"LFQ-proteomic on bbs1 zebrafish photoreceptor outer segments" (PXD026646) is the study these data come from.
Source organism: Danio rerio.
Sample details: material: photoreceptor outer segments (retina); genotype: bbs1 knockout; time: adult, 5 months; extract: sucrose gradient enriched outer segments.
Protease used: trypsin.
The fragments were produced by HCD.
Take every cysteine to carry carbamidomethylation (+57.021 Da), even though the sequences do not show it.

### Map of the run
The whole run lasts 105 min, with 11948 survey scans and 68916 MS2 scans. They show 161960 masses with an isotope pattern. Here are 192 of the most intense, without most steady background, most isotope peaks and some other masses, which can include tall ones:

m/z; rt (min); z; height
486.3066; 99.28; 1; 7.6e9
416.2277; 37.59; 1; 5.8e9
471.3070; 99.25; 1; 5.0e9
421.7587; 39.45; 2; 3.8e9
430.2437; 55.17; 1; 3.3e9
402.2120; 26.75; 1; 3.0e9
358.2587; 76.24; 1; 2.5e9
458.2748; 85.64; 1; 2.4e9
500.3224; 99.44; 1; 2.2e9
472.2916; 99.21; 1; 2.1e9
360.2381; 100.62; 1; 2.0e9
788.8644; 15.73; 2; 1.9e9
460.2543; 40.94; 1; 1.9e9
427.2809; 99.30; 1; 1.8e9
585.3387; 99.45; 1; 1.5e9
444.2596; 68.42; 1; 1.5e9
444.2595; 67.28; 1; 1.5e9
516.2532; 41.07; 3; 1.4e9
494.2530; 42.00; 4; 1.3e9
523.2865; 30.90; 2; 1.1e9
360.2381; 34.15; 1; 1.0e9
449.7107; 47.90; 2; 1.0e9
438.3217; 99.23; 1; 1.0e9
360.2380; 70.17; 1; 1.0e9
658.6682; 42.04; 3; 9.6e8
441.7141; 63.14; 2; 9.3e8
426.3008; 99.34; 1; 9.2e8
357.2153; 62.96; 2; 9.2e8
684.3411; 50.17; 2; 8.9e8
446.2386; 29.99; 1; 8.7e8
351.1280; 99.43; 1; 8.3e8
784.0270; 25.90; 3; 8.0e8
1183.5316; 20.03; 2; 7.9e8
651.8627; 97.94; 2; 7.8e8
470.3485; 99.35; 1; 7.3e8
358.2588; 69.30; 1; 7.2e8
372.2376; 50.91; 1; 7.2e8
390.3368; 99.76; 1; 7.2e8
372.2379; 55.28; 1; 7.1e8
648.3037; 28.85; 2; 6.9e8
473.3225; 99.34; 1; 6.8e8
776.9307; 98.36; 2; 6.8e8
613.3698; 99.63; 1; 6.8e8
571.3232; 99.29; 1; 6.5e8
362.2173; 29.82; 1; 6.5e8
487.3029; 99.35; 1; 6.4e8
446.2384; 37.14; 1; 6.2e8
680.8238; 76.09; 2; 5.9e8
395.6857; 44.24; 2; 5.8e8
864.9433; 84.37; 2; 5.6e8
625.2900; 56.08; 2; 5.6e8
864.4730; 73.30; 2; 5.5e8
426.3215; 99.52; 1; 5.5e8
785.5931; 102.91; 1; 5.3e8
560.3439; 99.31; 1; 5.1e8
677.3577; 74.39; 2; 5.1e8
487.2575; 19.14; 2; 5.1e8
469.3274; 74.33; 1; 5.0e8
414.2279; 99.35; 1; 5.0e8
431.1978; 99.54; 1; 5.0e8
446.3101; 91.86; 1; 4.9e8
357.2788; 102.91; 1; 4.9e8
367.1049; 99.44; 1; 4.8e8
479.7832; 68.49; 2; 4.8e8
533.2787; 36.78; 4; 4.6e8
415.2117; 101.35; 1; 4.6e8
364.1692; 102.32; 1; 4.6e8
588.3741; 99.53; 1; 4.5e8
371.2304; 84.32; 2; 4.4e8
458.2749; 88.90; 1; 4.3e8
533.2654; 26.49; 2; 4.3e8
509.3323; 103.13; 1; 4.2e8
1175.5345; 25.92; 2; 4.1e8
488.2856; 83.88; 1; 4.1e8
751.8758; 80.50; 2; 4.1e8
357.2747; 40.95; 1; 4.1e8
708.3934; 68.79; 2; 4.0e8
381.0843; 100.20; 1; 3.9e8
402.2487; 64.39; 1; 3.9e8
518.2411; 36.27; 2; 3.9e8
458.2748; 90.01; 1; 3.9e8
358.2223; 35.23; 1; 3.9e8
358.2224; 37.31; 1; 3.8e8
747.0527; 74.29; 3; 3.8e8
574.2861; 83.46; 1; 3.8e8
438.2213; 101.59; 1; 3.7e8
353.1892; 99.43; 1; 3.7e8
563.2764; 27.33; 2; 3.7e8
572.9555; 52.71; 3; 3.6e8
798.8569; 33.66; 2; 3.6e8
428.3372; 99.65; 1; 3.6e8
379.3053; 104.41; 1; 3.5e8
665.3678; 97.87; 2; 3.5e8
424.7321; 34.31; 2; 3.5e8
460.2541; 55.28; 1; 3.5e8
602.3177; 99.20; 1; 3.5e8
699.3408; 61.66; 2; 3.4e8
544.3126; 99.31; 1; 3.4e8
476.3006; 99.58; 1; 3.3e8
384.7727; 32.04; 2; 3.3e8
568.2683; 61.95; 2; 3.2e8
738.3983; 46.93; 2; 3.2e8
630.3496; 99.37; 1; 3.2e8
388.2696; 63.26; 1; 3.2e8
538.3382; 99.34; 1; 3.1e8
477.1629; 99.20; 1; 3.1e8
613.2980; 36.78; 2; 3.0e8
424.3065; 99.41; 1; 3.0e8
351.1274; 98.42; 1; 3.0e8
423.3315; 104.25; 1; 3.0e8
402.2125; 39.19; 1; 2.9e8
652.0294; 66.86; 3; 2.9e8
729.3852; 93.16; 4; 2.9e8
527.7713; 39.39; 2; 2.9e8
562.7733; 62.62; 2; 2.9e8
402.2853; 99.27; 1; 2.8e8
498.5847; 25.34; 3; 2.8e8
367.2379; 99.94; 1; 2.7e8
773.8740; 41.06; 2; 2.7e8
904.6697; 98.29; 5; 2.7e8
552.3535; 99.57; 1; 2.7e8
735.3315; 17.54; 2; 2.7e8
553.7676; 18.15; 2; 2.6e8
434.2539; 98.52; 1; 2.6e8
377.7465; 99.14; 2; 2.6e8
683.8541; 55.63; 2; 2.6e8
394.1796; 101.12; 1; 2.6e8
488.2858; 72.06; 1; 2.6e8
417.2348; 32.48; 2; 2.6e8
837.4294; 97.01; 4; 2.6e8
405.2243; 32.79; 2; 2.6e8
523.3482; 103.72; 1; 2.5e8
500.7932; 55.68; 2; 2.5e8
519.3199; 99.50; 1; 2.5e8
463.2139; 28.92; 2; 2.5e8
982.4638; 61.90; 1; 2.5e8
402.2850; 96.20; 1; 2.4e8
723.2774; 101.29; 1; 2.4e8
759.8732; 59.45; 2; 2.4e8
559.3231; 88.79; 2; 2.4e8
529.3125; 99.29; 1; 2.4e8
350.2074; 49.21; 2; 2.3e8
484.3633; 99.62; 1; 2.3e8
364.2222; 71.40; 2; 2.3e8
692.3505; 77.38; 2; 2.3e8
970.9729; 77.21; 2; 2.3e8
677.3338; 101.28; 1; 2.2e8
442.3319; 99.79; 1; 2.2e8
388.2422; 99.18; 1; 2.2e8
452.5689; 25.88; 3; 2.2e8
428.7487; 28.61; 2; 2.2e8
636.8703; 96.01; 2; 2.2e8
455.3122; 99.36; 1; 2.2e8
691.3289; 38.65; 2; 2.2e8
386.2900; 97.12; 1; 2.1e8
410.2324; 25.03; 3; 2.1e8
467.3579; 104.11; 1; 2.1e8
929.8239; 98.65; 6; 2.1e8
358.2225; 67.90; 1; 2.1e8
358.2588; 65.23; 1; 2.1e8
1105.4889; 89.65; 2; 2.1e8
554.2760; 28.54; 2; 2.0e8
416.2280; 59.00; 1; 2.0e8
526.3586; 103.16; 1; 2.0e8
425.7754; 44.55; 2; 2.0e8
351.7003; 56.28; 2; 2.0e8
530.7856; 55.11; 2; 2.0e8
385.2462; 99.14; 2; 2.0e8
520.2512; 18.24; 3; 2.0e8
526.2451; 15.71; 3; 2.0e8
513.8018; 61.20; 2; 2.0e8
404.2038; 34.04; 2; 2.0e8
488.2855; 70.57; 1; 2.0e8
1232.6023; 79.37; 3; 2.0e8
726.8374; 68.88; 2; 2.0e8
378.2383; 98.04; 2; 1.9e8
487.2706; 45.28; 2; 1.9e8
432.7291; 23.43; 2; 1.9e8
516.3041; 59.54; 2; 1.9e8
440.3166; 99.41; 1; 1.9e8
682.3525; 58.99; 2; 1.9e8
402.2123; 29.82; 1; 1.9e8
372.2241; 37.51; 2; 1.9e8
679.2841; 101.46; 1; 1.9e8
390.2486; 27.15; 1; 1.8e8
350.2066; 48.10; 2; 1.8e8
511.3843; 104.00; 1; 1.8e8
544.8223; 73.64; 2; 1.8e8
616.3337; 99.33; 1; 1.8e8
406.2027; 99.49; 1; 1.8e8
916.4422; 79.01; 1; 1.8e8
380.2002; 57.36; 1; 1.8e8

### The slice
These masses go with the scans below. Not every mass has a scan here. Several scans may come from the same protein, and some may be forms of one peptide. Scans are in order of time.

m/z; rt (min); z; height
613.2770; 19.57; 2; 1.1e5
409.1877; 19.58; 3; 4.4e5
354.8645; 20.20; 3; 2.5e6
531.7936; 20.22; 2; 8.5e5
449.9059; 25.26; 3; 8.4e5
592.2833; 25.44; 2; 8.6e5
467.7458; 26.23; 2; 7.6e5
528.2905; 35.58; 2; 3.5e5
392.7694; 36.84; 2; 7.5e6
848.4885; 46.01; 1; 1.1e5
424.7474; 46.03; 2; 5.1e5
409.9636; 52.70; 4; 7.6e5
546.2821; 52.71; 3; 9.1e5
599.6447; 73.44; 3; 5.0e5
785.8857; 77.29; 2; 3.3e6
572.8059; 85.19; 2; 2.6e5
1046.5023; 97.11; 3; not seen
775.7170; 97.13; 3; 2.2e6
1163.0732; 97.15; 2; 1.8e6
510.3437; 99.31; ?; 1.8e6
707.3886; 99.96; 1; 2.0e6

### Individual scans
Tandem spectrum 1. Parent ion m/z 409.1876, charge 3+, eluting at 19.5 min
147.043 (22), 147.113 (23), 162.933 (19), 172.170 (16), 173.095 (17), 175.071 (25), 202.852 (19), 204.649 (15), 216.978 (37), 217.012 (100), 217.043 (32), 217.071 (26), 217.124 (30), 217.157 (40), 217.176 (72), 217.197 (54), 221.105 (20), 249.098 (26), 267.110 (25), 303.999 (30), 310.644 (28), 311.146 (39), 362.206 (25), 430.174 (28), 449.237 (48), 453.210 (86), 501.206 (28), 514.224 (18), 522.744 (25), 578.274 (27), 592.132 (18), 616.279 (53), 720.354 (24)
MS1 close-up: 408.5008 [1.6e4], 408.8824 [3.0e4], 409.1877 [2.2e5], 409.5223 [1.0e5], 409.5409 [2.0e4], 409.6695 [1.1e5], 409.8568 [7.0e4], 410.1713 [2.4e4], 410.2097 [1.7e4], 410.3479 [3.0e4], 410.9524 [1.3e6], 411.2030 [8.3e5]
Peak identities: y1 (147.113), y3-NH3++ (173.095), y3 (362.206), b3 (430.174), y4 (449.237), b4 (501.206), y9-H2O++ (522.744), y5 (578.274)
Possible sequences: {"YEHAFESSQK": "99%"}
From: Protein yippee-like 1 isoform X1 (ypel1, A0AC58JJ81)

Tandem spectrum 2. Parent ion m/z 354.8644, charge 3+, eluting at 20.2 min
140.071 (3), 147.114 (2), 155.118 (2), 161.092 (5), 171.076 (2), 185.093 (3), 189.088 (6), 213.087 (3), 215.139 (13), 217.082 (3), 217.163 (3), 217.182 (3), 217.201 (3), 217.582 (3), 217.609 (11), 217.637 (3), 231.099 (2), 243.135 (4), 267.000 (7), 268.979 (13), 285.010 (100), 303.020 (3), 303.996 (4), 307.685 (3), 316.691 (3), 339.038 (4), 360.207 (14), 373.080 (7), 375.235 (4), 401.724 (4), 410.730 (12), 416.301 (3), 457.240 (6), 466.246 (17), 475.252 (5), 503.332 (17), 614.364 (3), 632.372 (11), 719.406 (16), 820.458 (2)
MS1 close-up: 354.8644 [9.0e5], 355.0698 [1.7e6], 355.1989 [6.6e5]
Peak identities: y1 (147.114), a2 (215.139), b2 (243.135), y5-H2O++ (307.685), y5++ (316.691), y6++ (360.207), y7-H2O++ (401.724), y7++ (410.730), y3 (416.301), y8-H2O++ (466.246), y8++ (475.252), y4 (503.332), y5-H2O (614.364), y5 (632.372), y6 (719.406), y7 (820.458)
Possible sequences: {"LETSESLRK": "99%"}
From: Clathrin heavy chain (cltca, A0A286YAZ4)

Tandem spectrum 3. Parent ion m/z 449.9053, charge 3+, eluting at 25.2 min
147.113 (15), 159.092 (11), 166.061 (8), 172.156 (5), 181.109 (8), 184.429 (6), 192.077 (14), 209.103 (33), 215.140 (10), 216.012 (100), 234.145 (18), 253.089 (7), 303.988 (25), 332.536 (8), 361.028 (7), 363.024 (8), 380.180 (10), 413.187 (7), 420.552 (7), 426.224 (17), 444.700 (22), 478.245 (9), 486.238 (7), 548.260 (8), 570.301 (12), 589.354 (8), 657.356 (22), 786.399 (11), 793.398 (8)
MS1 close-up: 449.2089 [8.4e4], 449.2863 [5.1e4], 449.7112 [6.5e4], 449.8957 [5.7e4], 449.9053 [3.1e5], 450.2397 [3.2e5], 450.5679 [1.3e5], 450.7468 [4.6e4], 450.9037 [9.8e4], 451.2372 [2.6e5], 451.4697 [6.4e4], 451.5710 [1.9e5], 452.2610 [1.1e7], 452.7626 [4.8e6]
Peak identities: y1 (147.113), a2 (181.109), b2 (209.103), y2 (234.145), b7++ (380.180), y11+++ (426.224), b8++ (444.700), y8++ (478.245), y10++ (570.301), y5 (589.354)
Possible sequences: {"AHLANHDELISK": "99%"}
From: Protein yippee-like 1 isoform X1 (ypel1, A0AC58JJ81)

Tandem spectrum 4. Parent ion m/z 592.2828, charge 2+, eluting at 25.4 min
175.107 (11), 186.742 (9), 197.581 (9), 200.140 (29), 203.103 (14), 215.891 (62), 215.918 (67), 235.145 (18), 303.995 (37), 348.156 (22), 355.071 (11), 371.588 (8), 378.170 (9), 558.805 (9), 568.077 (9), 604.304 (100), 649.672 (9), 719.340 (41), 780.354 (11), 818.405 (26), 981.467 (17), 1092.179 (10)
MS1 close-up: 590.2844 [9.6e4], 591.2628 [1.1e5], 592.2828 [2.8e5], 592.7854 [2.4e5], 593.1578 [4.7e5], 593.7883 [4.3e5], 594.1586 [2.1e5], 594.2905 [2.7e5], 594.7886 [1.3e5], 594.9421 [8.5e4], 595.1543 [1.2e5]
Peak identities: a2 (175.107), b2 (203.103), b3-H2O (348.156), internal-YVD (378.170), y6 (604.304), y7 (719.340), y8 (818.405), y9 (981.467)
Possible sequences: {"TTYVDPSGSTR": "90%"}
From: ADP-sugar pyrophosphatase (nudt5, Q6IQ66)

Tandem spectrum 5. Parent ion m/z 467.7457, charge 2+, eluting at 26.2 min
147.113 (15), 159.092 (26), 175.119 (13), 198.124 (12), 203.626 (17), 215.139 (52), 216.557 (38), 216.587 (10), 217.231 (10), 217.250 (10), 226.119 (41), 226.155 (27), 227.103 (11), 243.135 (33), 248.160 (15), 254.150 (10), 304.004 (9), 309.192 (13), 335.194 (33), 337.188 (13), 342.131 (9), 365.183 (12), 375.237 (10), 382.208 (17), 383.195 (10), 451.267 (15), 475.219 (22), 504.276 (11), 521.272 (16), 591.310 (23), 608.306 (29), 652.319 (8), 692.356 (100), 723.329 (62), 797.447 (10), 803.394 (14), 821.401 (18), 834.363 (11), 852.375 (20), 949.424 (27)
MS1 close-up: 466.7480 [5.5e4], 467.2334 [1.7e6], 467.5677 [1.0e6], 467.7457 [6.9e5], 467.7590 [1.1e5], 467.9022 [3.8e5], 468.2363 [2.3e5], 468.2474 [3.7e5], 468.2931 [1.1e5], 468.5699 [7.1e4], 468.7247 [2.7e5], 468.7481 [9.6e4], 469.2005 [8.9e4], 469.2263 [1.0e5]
Against scan 2, the neutral mass is about 128.09 Da lighter. Recurring here: that scan's b2. Moved by the same mass: scan 2's y4 to 375.237 (y3 here), y5 to 504.276 (y4 here), y6 to 591.310 (y5 here), y7 to 692.356 (y6 here).
Peak identities: y1 (175.119), a2 (215.139), b2 (243.135), y3 (375.237), y4 (504.276), y5 (591.310), y6 (692.356), y7-H2O (803.394), y7 (821.401)
Possible sequences: {"LETSESLR": "99%"}
From: Clathrin heavy chain (cltca, A0A286YAZ4)

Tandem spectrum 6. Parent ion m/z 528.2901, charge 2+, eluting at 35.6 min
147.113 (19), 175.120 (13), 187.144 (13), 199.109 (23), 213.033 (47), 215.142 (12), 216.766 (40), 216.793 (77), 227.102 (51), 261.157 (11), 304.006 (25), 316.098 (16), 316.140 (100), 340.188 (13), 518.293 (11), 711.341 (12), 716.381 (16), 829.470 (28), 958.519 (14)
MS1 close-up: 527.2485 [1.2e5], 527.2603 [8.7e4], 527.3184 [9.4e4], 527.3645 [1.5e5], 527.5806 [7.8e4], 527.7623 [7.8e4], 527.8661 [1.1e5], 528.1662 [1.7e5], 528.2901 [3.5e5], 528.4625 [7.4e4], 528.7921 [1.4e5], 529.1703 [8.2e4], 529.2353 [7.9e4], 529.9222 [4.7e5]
Peak identities: y1 (147.113), a2 (199.109), b2 (227.102), y2 (261.157), b3 (340.188), y7 (716.381), y8 (829.470), y9 (958.519)
Possible sequences: {"PEIAAAEINK": "99%"}
From: Serine (Or cysteine) proteinase inhibitor, clade A (Alpha-1 antiproteinase, antitrypsin), member 1, like precursor (serpina1l, A0A8N7V0N1)

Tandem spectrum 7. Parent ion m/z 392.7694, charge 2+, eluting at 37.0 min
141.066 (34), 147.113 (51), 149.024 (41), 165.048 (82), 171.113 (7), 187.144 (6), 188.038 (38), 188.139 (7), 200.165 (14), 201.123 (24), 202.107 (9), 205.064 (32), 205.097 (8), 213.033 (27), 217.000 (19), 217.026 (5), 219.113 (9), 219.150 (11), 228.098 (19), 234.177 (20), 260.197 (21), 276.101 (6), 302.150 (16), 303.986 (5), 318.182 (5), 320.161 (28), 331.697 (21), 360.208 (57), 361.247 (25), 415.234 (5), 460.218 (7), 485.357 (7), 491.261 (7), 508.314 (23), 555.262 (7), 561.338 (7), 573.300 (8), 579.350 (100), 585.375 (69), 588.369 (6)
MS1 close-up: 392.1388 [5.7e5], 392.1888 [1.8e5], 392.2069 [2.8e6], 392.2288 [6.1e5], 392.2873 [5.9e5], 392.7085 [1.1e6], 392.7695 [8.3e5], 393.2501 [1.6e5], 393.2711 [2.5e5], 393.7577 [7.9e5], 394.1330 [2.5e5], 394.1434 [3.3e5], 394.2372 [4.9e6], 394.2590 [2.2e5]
Peak identities: no ion series assigned
Possible sequences: no peptide assigned

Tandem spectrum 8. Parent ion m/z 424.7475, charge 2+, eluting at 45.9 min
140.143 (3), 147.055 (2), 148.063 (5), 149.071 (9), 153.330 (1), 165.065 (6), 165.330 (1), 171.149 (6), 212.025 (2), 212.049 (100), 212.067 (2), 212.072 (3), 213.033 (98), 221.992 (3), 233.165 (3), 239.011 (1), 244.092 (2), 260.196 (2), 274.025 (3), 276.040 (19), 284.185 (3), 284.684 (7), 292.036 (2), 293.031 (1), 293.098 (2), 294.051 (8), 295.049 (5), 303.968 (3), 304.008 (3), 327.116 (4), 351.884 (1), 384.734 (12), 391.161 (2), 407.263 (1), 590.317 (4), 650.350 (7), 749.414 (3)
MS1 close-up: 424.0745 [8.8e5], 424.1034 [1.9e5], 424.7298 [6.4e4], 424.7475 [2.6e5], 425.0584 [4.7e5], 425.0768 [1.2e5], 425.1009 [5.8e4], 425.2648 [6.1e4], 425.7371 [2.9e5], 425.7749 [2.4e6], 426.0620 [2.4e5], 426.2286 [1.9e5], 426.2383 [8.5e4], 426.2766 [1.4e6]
Peak identities: a2 (171.149), y2 (260.196), y3 (407.263), y5 (650.350), y6 (749.414)
Possible sequences: {"VVDQFLK": "90%"}
From: Serine (Or cysteine) proteinase inhibitor, clade A (Alpha-1 antiproteinase, antitrypsin), member 1, like precursor (serpina1l, A0A8N7V0N1)

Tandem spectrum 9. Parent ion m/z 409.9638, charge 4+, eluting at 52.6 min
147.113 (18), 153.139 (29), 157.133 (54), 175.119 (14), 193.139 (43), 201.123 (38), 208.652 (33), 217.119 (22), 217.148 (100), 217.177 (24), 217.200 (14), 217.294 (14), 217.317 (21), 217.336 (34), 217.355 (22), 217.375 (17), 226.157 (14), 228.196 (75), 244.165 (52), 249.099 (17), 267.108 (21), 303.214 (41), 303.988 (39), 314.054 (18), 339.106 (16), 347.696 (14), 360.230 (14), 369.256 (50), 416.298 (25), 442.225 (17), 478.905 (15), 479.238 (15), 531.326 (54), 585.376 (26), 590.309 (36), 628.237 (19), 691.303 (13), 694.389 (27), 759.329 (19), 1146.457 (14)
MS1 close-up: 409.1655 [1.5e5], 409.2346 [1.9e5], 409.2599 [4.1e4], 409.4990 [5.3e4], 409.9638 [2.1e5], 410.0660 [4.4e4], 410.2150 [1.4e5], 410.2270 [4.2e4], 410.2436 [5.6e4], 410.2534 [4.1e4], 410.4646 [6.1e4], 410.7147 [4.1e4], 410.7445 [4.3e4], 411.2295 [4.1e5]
Peak identities: a2 (157.133), y1 (175.119), y3++ (208.652), y2 (303.214), y5++ (347.696), y3 (416.298), y4 (531.326), y5 (694.389)
Possible sequences: {"ALEHYTDLYDIKR": "90%"}
From: Clathrin heavy chain (cltca, A0A286YAZ4)

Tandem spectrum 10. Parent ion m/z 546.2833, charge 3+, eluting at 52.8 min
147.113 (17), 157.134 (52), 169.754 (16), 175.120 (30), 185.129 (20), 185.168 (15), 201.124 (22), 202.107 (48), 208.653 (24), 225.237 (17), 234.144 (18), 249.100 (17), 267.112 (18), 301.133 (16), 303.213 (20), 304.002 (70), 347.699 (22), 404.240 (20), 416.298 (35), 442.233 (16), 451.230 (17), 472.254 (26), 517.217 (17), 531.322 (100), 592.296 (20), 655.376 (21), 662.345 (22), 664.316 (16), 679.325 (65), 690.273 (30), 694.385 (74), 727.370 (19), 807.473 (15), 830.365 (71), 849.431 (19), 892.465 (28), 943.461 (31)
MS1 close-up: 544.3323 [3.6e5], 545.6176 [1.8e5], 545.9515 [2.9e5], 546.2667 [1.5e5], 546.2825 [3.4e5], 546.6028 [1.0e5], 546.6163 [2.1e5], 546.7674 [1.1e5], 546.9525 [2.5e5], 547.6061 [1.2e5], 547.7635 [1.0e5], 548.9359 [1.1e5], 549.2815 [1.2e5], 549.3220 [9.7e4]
Same neutral mass as scan 9, in a different charge state and at about the same time. Recurring here: scan 9's y1, y2, y3, y3++, y4, y5 and y5++.
Peak identities: a2 (157.134), y1 (175.120), b2 (185.129), y3++ (208.653), internal-EH-H2O (249.100), internal-EH (267.112), y2 (303.213), y5++ (347.699), y6++ (404.240), y3 (416.298), b4 (451.230), y4 (531.322), y10++ (662.345), y5 (694.385), y6 (807.473), b7 (830.365), b8 (943.461)
Possible sequences: {"ALEHYTDLYDIKR": "99%"}
From: Clathrin heavy chain (cltca, A0A286YAZ4)

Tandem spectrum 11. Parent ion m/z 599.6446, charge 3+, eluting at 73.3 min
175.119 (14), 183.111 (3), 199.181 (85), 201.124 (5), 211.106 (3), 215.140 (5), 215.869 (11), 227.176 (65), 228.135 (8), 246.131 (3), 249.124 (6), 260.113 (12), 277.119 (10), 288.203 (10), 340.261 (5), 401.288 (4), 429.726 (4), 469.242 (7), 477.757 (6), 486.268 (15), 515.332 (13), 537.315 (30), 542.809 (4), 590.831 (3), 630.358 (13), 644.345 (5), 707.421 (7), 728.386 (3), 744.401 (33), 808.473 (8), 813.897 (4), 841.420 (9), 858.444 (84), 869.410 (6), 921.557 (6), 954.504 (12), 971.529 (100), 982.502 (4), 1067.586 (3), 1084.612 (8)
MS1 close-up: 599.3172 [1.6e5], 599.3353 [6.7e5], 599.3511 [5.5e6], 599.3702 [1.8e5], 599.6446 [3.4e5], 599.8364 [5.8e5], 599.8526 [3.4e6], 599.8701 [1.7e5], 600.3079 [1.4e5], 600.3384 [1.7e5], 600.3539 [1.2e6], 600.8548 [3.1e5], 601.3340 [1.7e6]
Peak identities: no ion series assigned
Possible sequences: unknown

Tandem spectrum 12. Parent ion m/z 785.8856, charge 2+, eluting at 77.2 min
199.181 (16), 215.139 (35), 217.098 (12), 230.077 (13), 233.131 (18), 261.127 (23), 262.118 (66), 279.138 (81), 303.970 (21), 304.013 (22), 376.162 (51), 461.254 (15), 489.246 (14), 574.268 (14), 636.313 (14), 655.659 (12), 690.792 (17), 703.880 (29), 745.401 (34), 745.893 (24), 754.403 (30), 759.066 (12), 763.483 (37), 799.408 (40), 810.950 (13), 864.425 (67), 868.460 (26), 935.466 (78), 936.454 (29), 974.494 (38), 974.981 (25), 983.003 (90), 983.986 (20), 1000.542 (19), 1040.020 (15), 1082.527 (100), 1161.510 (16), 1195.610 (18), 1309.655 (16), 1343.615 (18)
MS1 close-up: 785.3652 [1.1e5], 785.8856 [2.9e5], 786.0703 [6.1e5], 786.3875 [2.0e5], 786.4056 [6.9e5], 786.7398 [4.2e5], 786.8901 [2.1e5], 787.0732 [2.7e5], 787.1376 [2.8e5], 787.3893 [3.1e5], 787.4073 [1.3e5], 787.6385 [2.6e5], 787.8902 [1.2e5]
Peak identities: b2 (262.118), b3 (376.162), a4 (461.254), b4 (489.246), b5 (636.313), y9 (864.425), y10 (935.466), y12 (1195.610), y13 (1309.655)
Possible sequences: {"FNNLFAGGNFAEAAK": "90%"}
From: Clathrin heavy chain (cltca, A0A286YAZ4)

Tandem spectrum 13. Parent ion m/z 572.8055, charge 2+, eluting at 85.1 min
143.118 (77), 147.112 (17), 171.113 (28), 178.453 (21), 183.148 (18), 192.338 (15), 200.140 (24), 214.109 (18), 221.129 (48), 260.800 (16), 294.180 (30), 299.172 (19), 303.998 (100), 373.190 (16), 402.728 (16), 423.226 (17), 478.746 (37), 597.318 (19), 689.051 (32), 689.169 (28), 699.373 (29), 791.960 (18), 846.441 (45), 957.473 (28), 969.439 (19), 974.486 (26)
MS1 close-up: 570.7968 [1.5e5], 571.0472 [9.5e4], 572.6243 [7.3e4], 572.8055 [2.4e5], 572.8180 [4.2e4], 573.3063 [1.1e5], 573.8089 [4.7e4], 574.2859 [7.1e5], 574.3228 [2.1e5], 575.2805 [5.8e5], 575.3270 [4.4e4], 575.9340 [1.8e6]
Peak identities: a2 (143.118), y1 (147.112), b2 (171.113), y2 (294.180), b3 (299.172), y3 (423.226), y7-H2O++ (478.746), y5 (699.373), y6 (846.441), y7-NH3 (957.473), y7 (974.486)
Possible sequences: {"AVQFYLEFK": "99%"}
From: a variant or close relative of Clathrin heavy chain (cltca, A0A286YAZ4)

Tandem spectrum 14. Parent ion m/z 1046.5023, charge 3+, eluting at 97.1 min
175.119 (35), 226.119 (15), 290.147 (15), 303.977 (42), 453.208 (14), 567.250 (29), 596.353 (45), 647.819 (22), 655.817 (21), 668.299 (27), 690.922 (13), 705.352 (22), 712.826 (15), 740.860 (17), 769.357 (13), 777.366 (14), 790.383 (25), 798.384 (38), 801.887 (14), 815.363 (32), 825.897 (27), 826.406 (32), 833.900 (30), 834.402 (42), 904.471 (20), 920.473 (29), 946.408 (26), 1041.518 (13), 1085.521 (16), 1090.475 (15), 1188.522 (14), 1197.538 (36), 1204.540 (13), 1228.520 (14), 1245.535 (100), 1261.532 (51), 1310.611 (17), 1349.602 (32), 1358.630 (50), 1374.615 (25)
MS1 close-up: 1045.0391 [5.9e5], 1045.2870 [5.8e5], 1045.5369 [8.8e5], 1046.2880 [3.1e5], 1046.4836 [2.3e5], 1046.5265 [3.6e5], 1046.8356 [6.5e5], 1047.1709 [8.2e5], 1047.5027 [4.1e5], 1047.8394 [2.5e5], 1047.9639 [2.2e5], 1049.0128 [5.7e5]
Peak identities: y1 (175.119), internal-PQ (226.119), y2 (290.147), y3 (453.208), y4 (567.250), b11++ (655.817), y5 (668.299), b12++ (705.352), b13++ (740.860), b14++ (798.384), y6 (815.363), b15++ (833.900), b15++ isotope (834.402), y7 (946.408), b9 (1085.521), y9 (1188.522), y21++ (1204.540), y10-NH3 (1228.520), y10 (1245.535), b11 (1310.611), y11 (1358.630)
Possible sequences: {"LLEM(ox)NLM(ox)HAPQVADAILGNQMFTNYDR": "99%"}
From: Clathrin heavy chain (cltca, A0A286YAZ4)

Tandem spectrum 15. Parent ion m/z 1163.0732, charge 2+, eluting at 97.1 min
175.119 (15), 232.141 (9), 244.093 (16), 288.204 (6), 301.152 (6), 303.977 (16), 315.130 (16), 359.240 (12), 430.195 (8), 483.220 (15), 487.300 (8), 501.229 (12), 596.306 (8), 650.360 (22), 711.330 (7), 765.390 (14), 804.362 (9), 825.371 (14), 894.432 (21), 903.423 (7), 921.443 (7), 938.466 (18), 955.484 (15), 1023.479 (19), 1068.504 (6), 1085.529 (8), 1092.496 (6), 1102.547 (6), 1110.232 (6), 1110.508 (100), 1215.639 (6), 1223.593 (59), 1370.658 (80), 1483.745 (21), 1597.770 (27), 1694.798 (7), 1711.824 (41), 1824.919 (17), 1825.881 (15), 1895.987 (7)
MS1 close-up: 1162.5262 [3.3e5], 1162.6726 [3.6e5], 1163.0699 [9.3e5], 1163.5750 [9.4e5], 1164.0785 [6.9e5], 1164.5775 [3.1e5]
Peak identities: y1 (175.119), internal-NE (244.093), y2 (288.204), b3 (301.152), internal-NEA (315.130), y3 (359.240), b4 (430.195), b5-H2O (483.220), y4 (487.300), b5 (501.229), b6-H2O (596.306), y5 (650.360), b7-NH3 (711.330), y6 (765.390), b8-NH3 (825.371), y7 (894.432), b9-NH3 (938.466), b9 (955.484), y8 (1023.479), b10-NH3 (1085.529), y9-H2O (1092.496), b10 (1102.547), y9 (1110.508), b11 (1215.639), y10 (1223.593), y11 (1370.658), y12 (1483.745), y13 (1597.770), y14-NH3 (1694.798), y14 (1711.824), y15 (1824.919)
Possible sequences: {"SVNEALNNLFISEEDYQALR": "99%"}
From: Clathrin heavy chain (cltca, A0A286YAZ4)

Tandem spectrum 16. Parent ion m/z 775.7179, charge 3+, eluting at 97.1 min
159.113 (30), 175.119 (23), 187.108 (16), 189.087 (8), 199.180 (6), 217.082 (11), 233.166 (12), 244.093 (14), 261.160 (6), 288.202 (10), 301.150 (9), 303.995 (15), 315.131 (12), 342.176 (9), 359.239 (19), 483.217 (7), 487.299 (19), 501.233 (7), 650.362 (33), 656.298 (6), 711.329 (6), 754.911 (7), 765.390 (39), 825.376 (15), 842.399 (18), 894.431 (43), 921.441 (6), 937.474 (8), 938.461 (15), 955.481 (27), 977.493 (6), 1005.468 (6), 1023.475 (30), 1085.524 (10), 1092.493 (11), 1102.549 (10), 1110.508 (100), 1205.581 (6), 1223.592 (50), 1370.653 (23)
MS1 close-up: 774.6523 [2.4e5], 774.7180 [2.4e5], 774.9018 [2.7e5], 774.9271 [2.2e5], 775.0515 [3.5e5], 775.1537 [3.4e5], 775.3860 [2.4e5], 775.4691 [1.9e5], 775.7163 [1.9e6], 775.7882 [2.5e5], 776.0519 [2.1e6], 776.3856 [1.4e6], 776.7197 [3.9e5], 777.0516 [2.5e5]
Same neutral mass as scan 15, at another charge and at about the same time. Shared peaks include that scan's y4, y5, y6, y7, y8, y9, y10 and y11.
Peak identities: a2 (159.113), y1 (175.119), b2 (187.108), internal-SE-CO (189.087), internal-SE (217.082), internal-LF-CO (233.166), internal-NE (244.093), internal-LF (261.160), y2 (288.202), b3 (301.150), internal-NEA (315.131), internal-LNN (342.176), y3 (359.239), b5-H2O (483.217), y4 (487.299), b5 (501.233), y5 (650.362), b7-NH3 (711.329), y6 (765.390), b8-NH3 (825.376), b8 (842.399), y7 (894.431), b9-H2O (937.474), b9-NH3 (938.461), b9 (955.481), y8-H2O (1005.468), y8 (1023.475), b10-NH3 (1085.524), y9-H2O (1092.493), b10 (1102.549), y9 (1110.508), y10-H2O (1205.581), y10 (1223.592), y11 (1370.653)
Possible sequences: {"SVNEALNNLFISEEDYQALR": "99%"}
From: Clathrin heavy chain (cltca, A0A286YAZ4)

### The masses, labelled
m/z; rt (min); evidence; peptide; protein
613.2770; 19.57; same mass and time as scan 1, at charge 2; YEHAFESSQK; ypel1
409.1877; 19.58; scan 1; YEHAFESSQK; ypel1
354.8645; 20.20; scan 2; LETSESLRK; cltca
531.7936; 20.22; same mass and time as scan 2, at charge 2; LETSESLRK; cltca
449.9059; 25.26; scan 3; AHLANHDELISK; ypel1
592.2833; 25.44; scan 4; TTYVDPSGSTR; nudt5
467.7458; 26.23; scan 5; LETSESLR; cltca
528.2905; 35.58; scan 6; PEIAAAEINK; serpina1l
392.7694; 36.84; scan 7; unknown; -
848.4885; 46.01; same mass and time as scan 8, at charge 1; VVDQFLK; serpina1l
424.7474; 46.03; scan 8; VVDQFLK; serpina1l
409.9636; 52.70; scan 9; ALEHYTDLYDIKR; cltca
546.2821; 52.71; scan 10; ALEHYTDLYDIKR; cltca
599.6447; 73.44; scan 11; unknown; -
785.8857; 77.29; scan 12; FNNLFAGGNFAEAAK; cltca
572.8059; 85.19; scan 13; AVQFYLEFK; a variant or close relative of cltca
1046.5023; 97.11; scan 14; LLEM(ox)NLM(ox)HAPQVADAILGNQMFTNYDR; cltca
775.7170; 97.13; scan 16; SVNEALNNLFISEEDYQALR; cltca
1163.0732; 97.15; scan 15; SVNEALNNLFISEEDYQALR; cltca
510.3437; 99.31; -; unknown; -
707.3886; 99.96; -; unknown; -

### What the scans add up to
- Scans 1 and 3: 2 peptides of Protein yippee-like 1 isoform X1 (ypel1, A0AC58JJ81). These scans cover residues 28-39 and 90-99 of its 119 residues.
- Scans 2, 5, 9, 10, 12, 13, 14, 15 and 16: 7 peptides of Clathrin heavy chain (cltca, A0A286YAZ4) or of its close relatives.
- Scans 6 and 8: 2 peptides of Serine (Or cysteine) proteinase inhibitor, clade A (Alpha-1 antiproteinase, antitrypsin), member 1, like precursor (serpina1l, A0A8N7V0N1). These scans cover residues 166-172 and 190-199 of its 433 residues.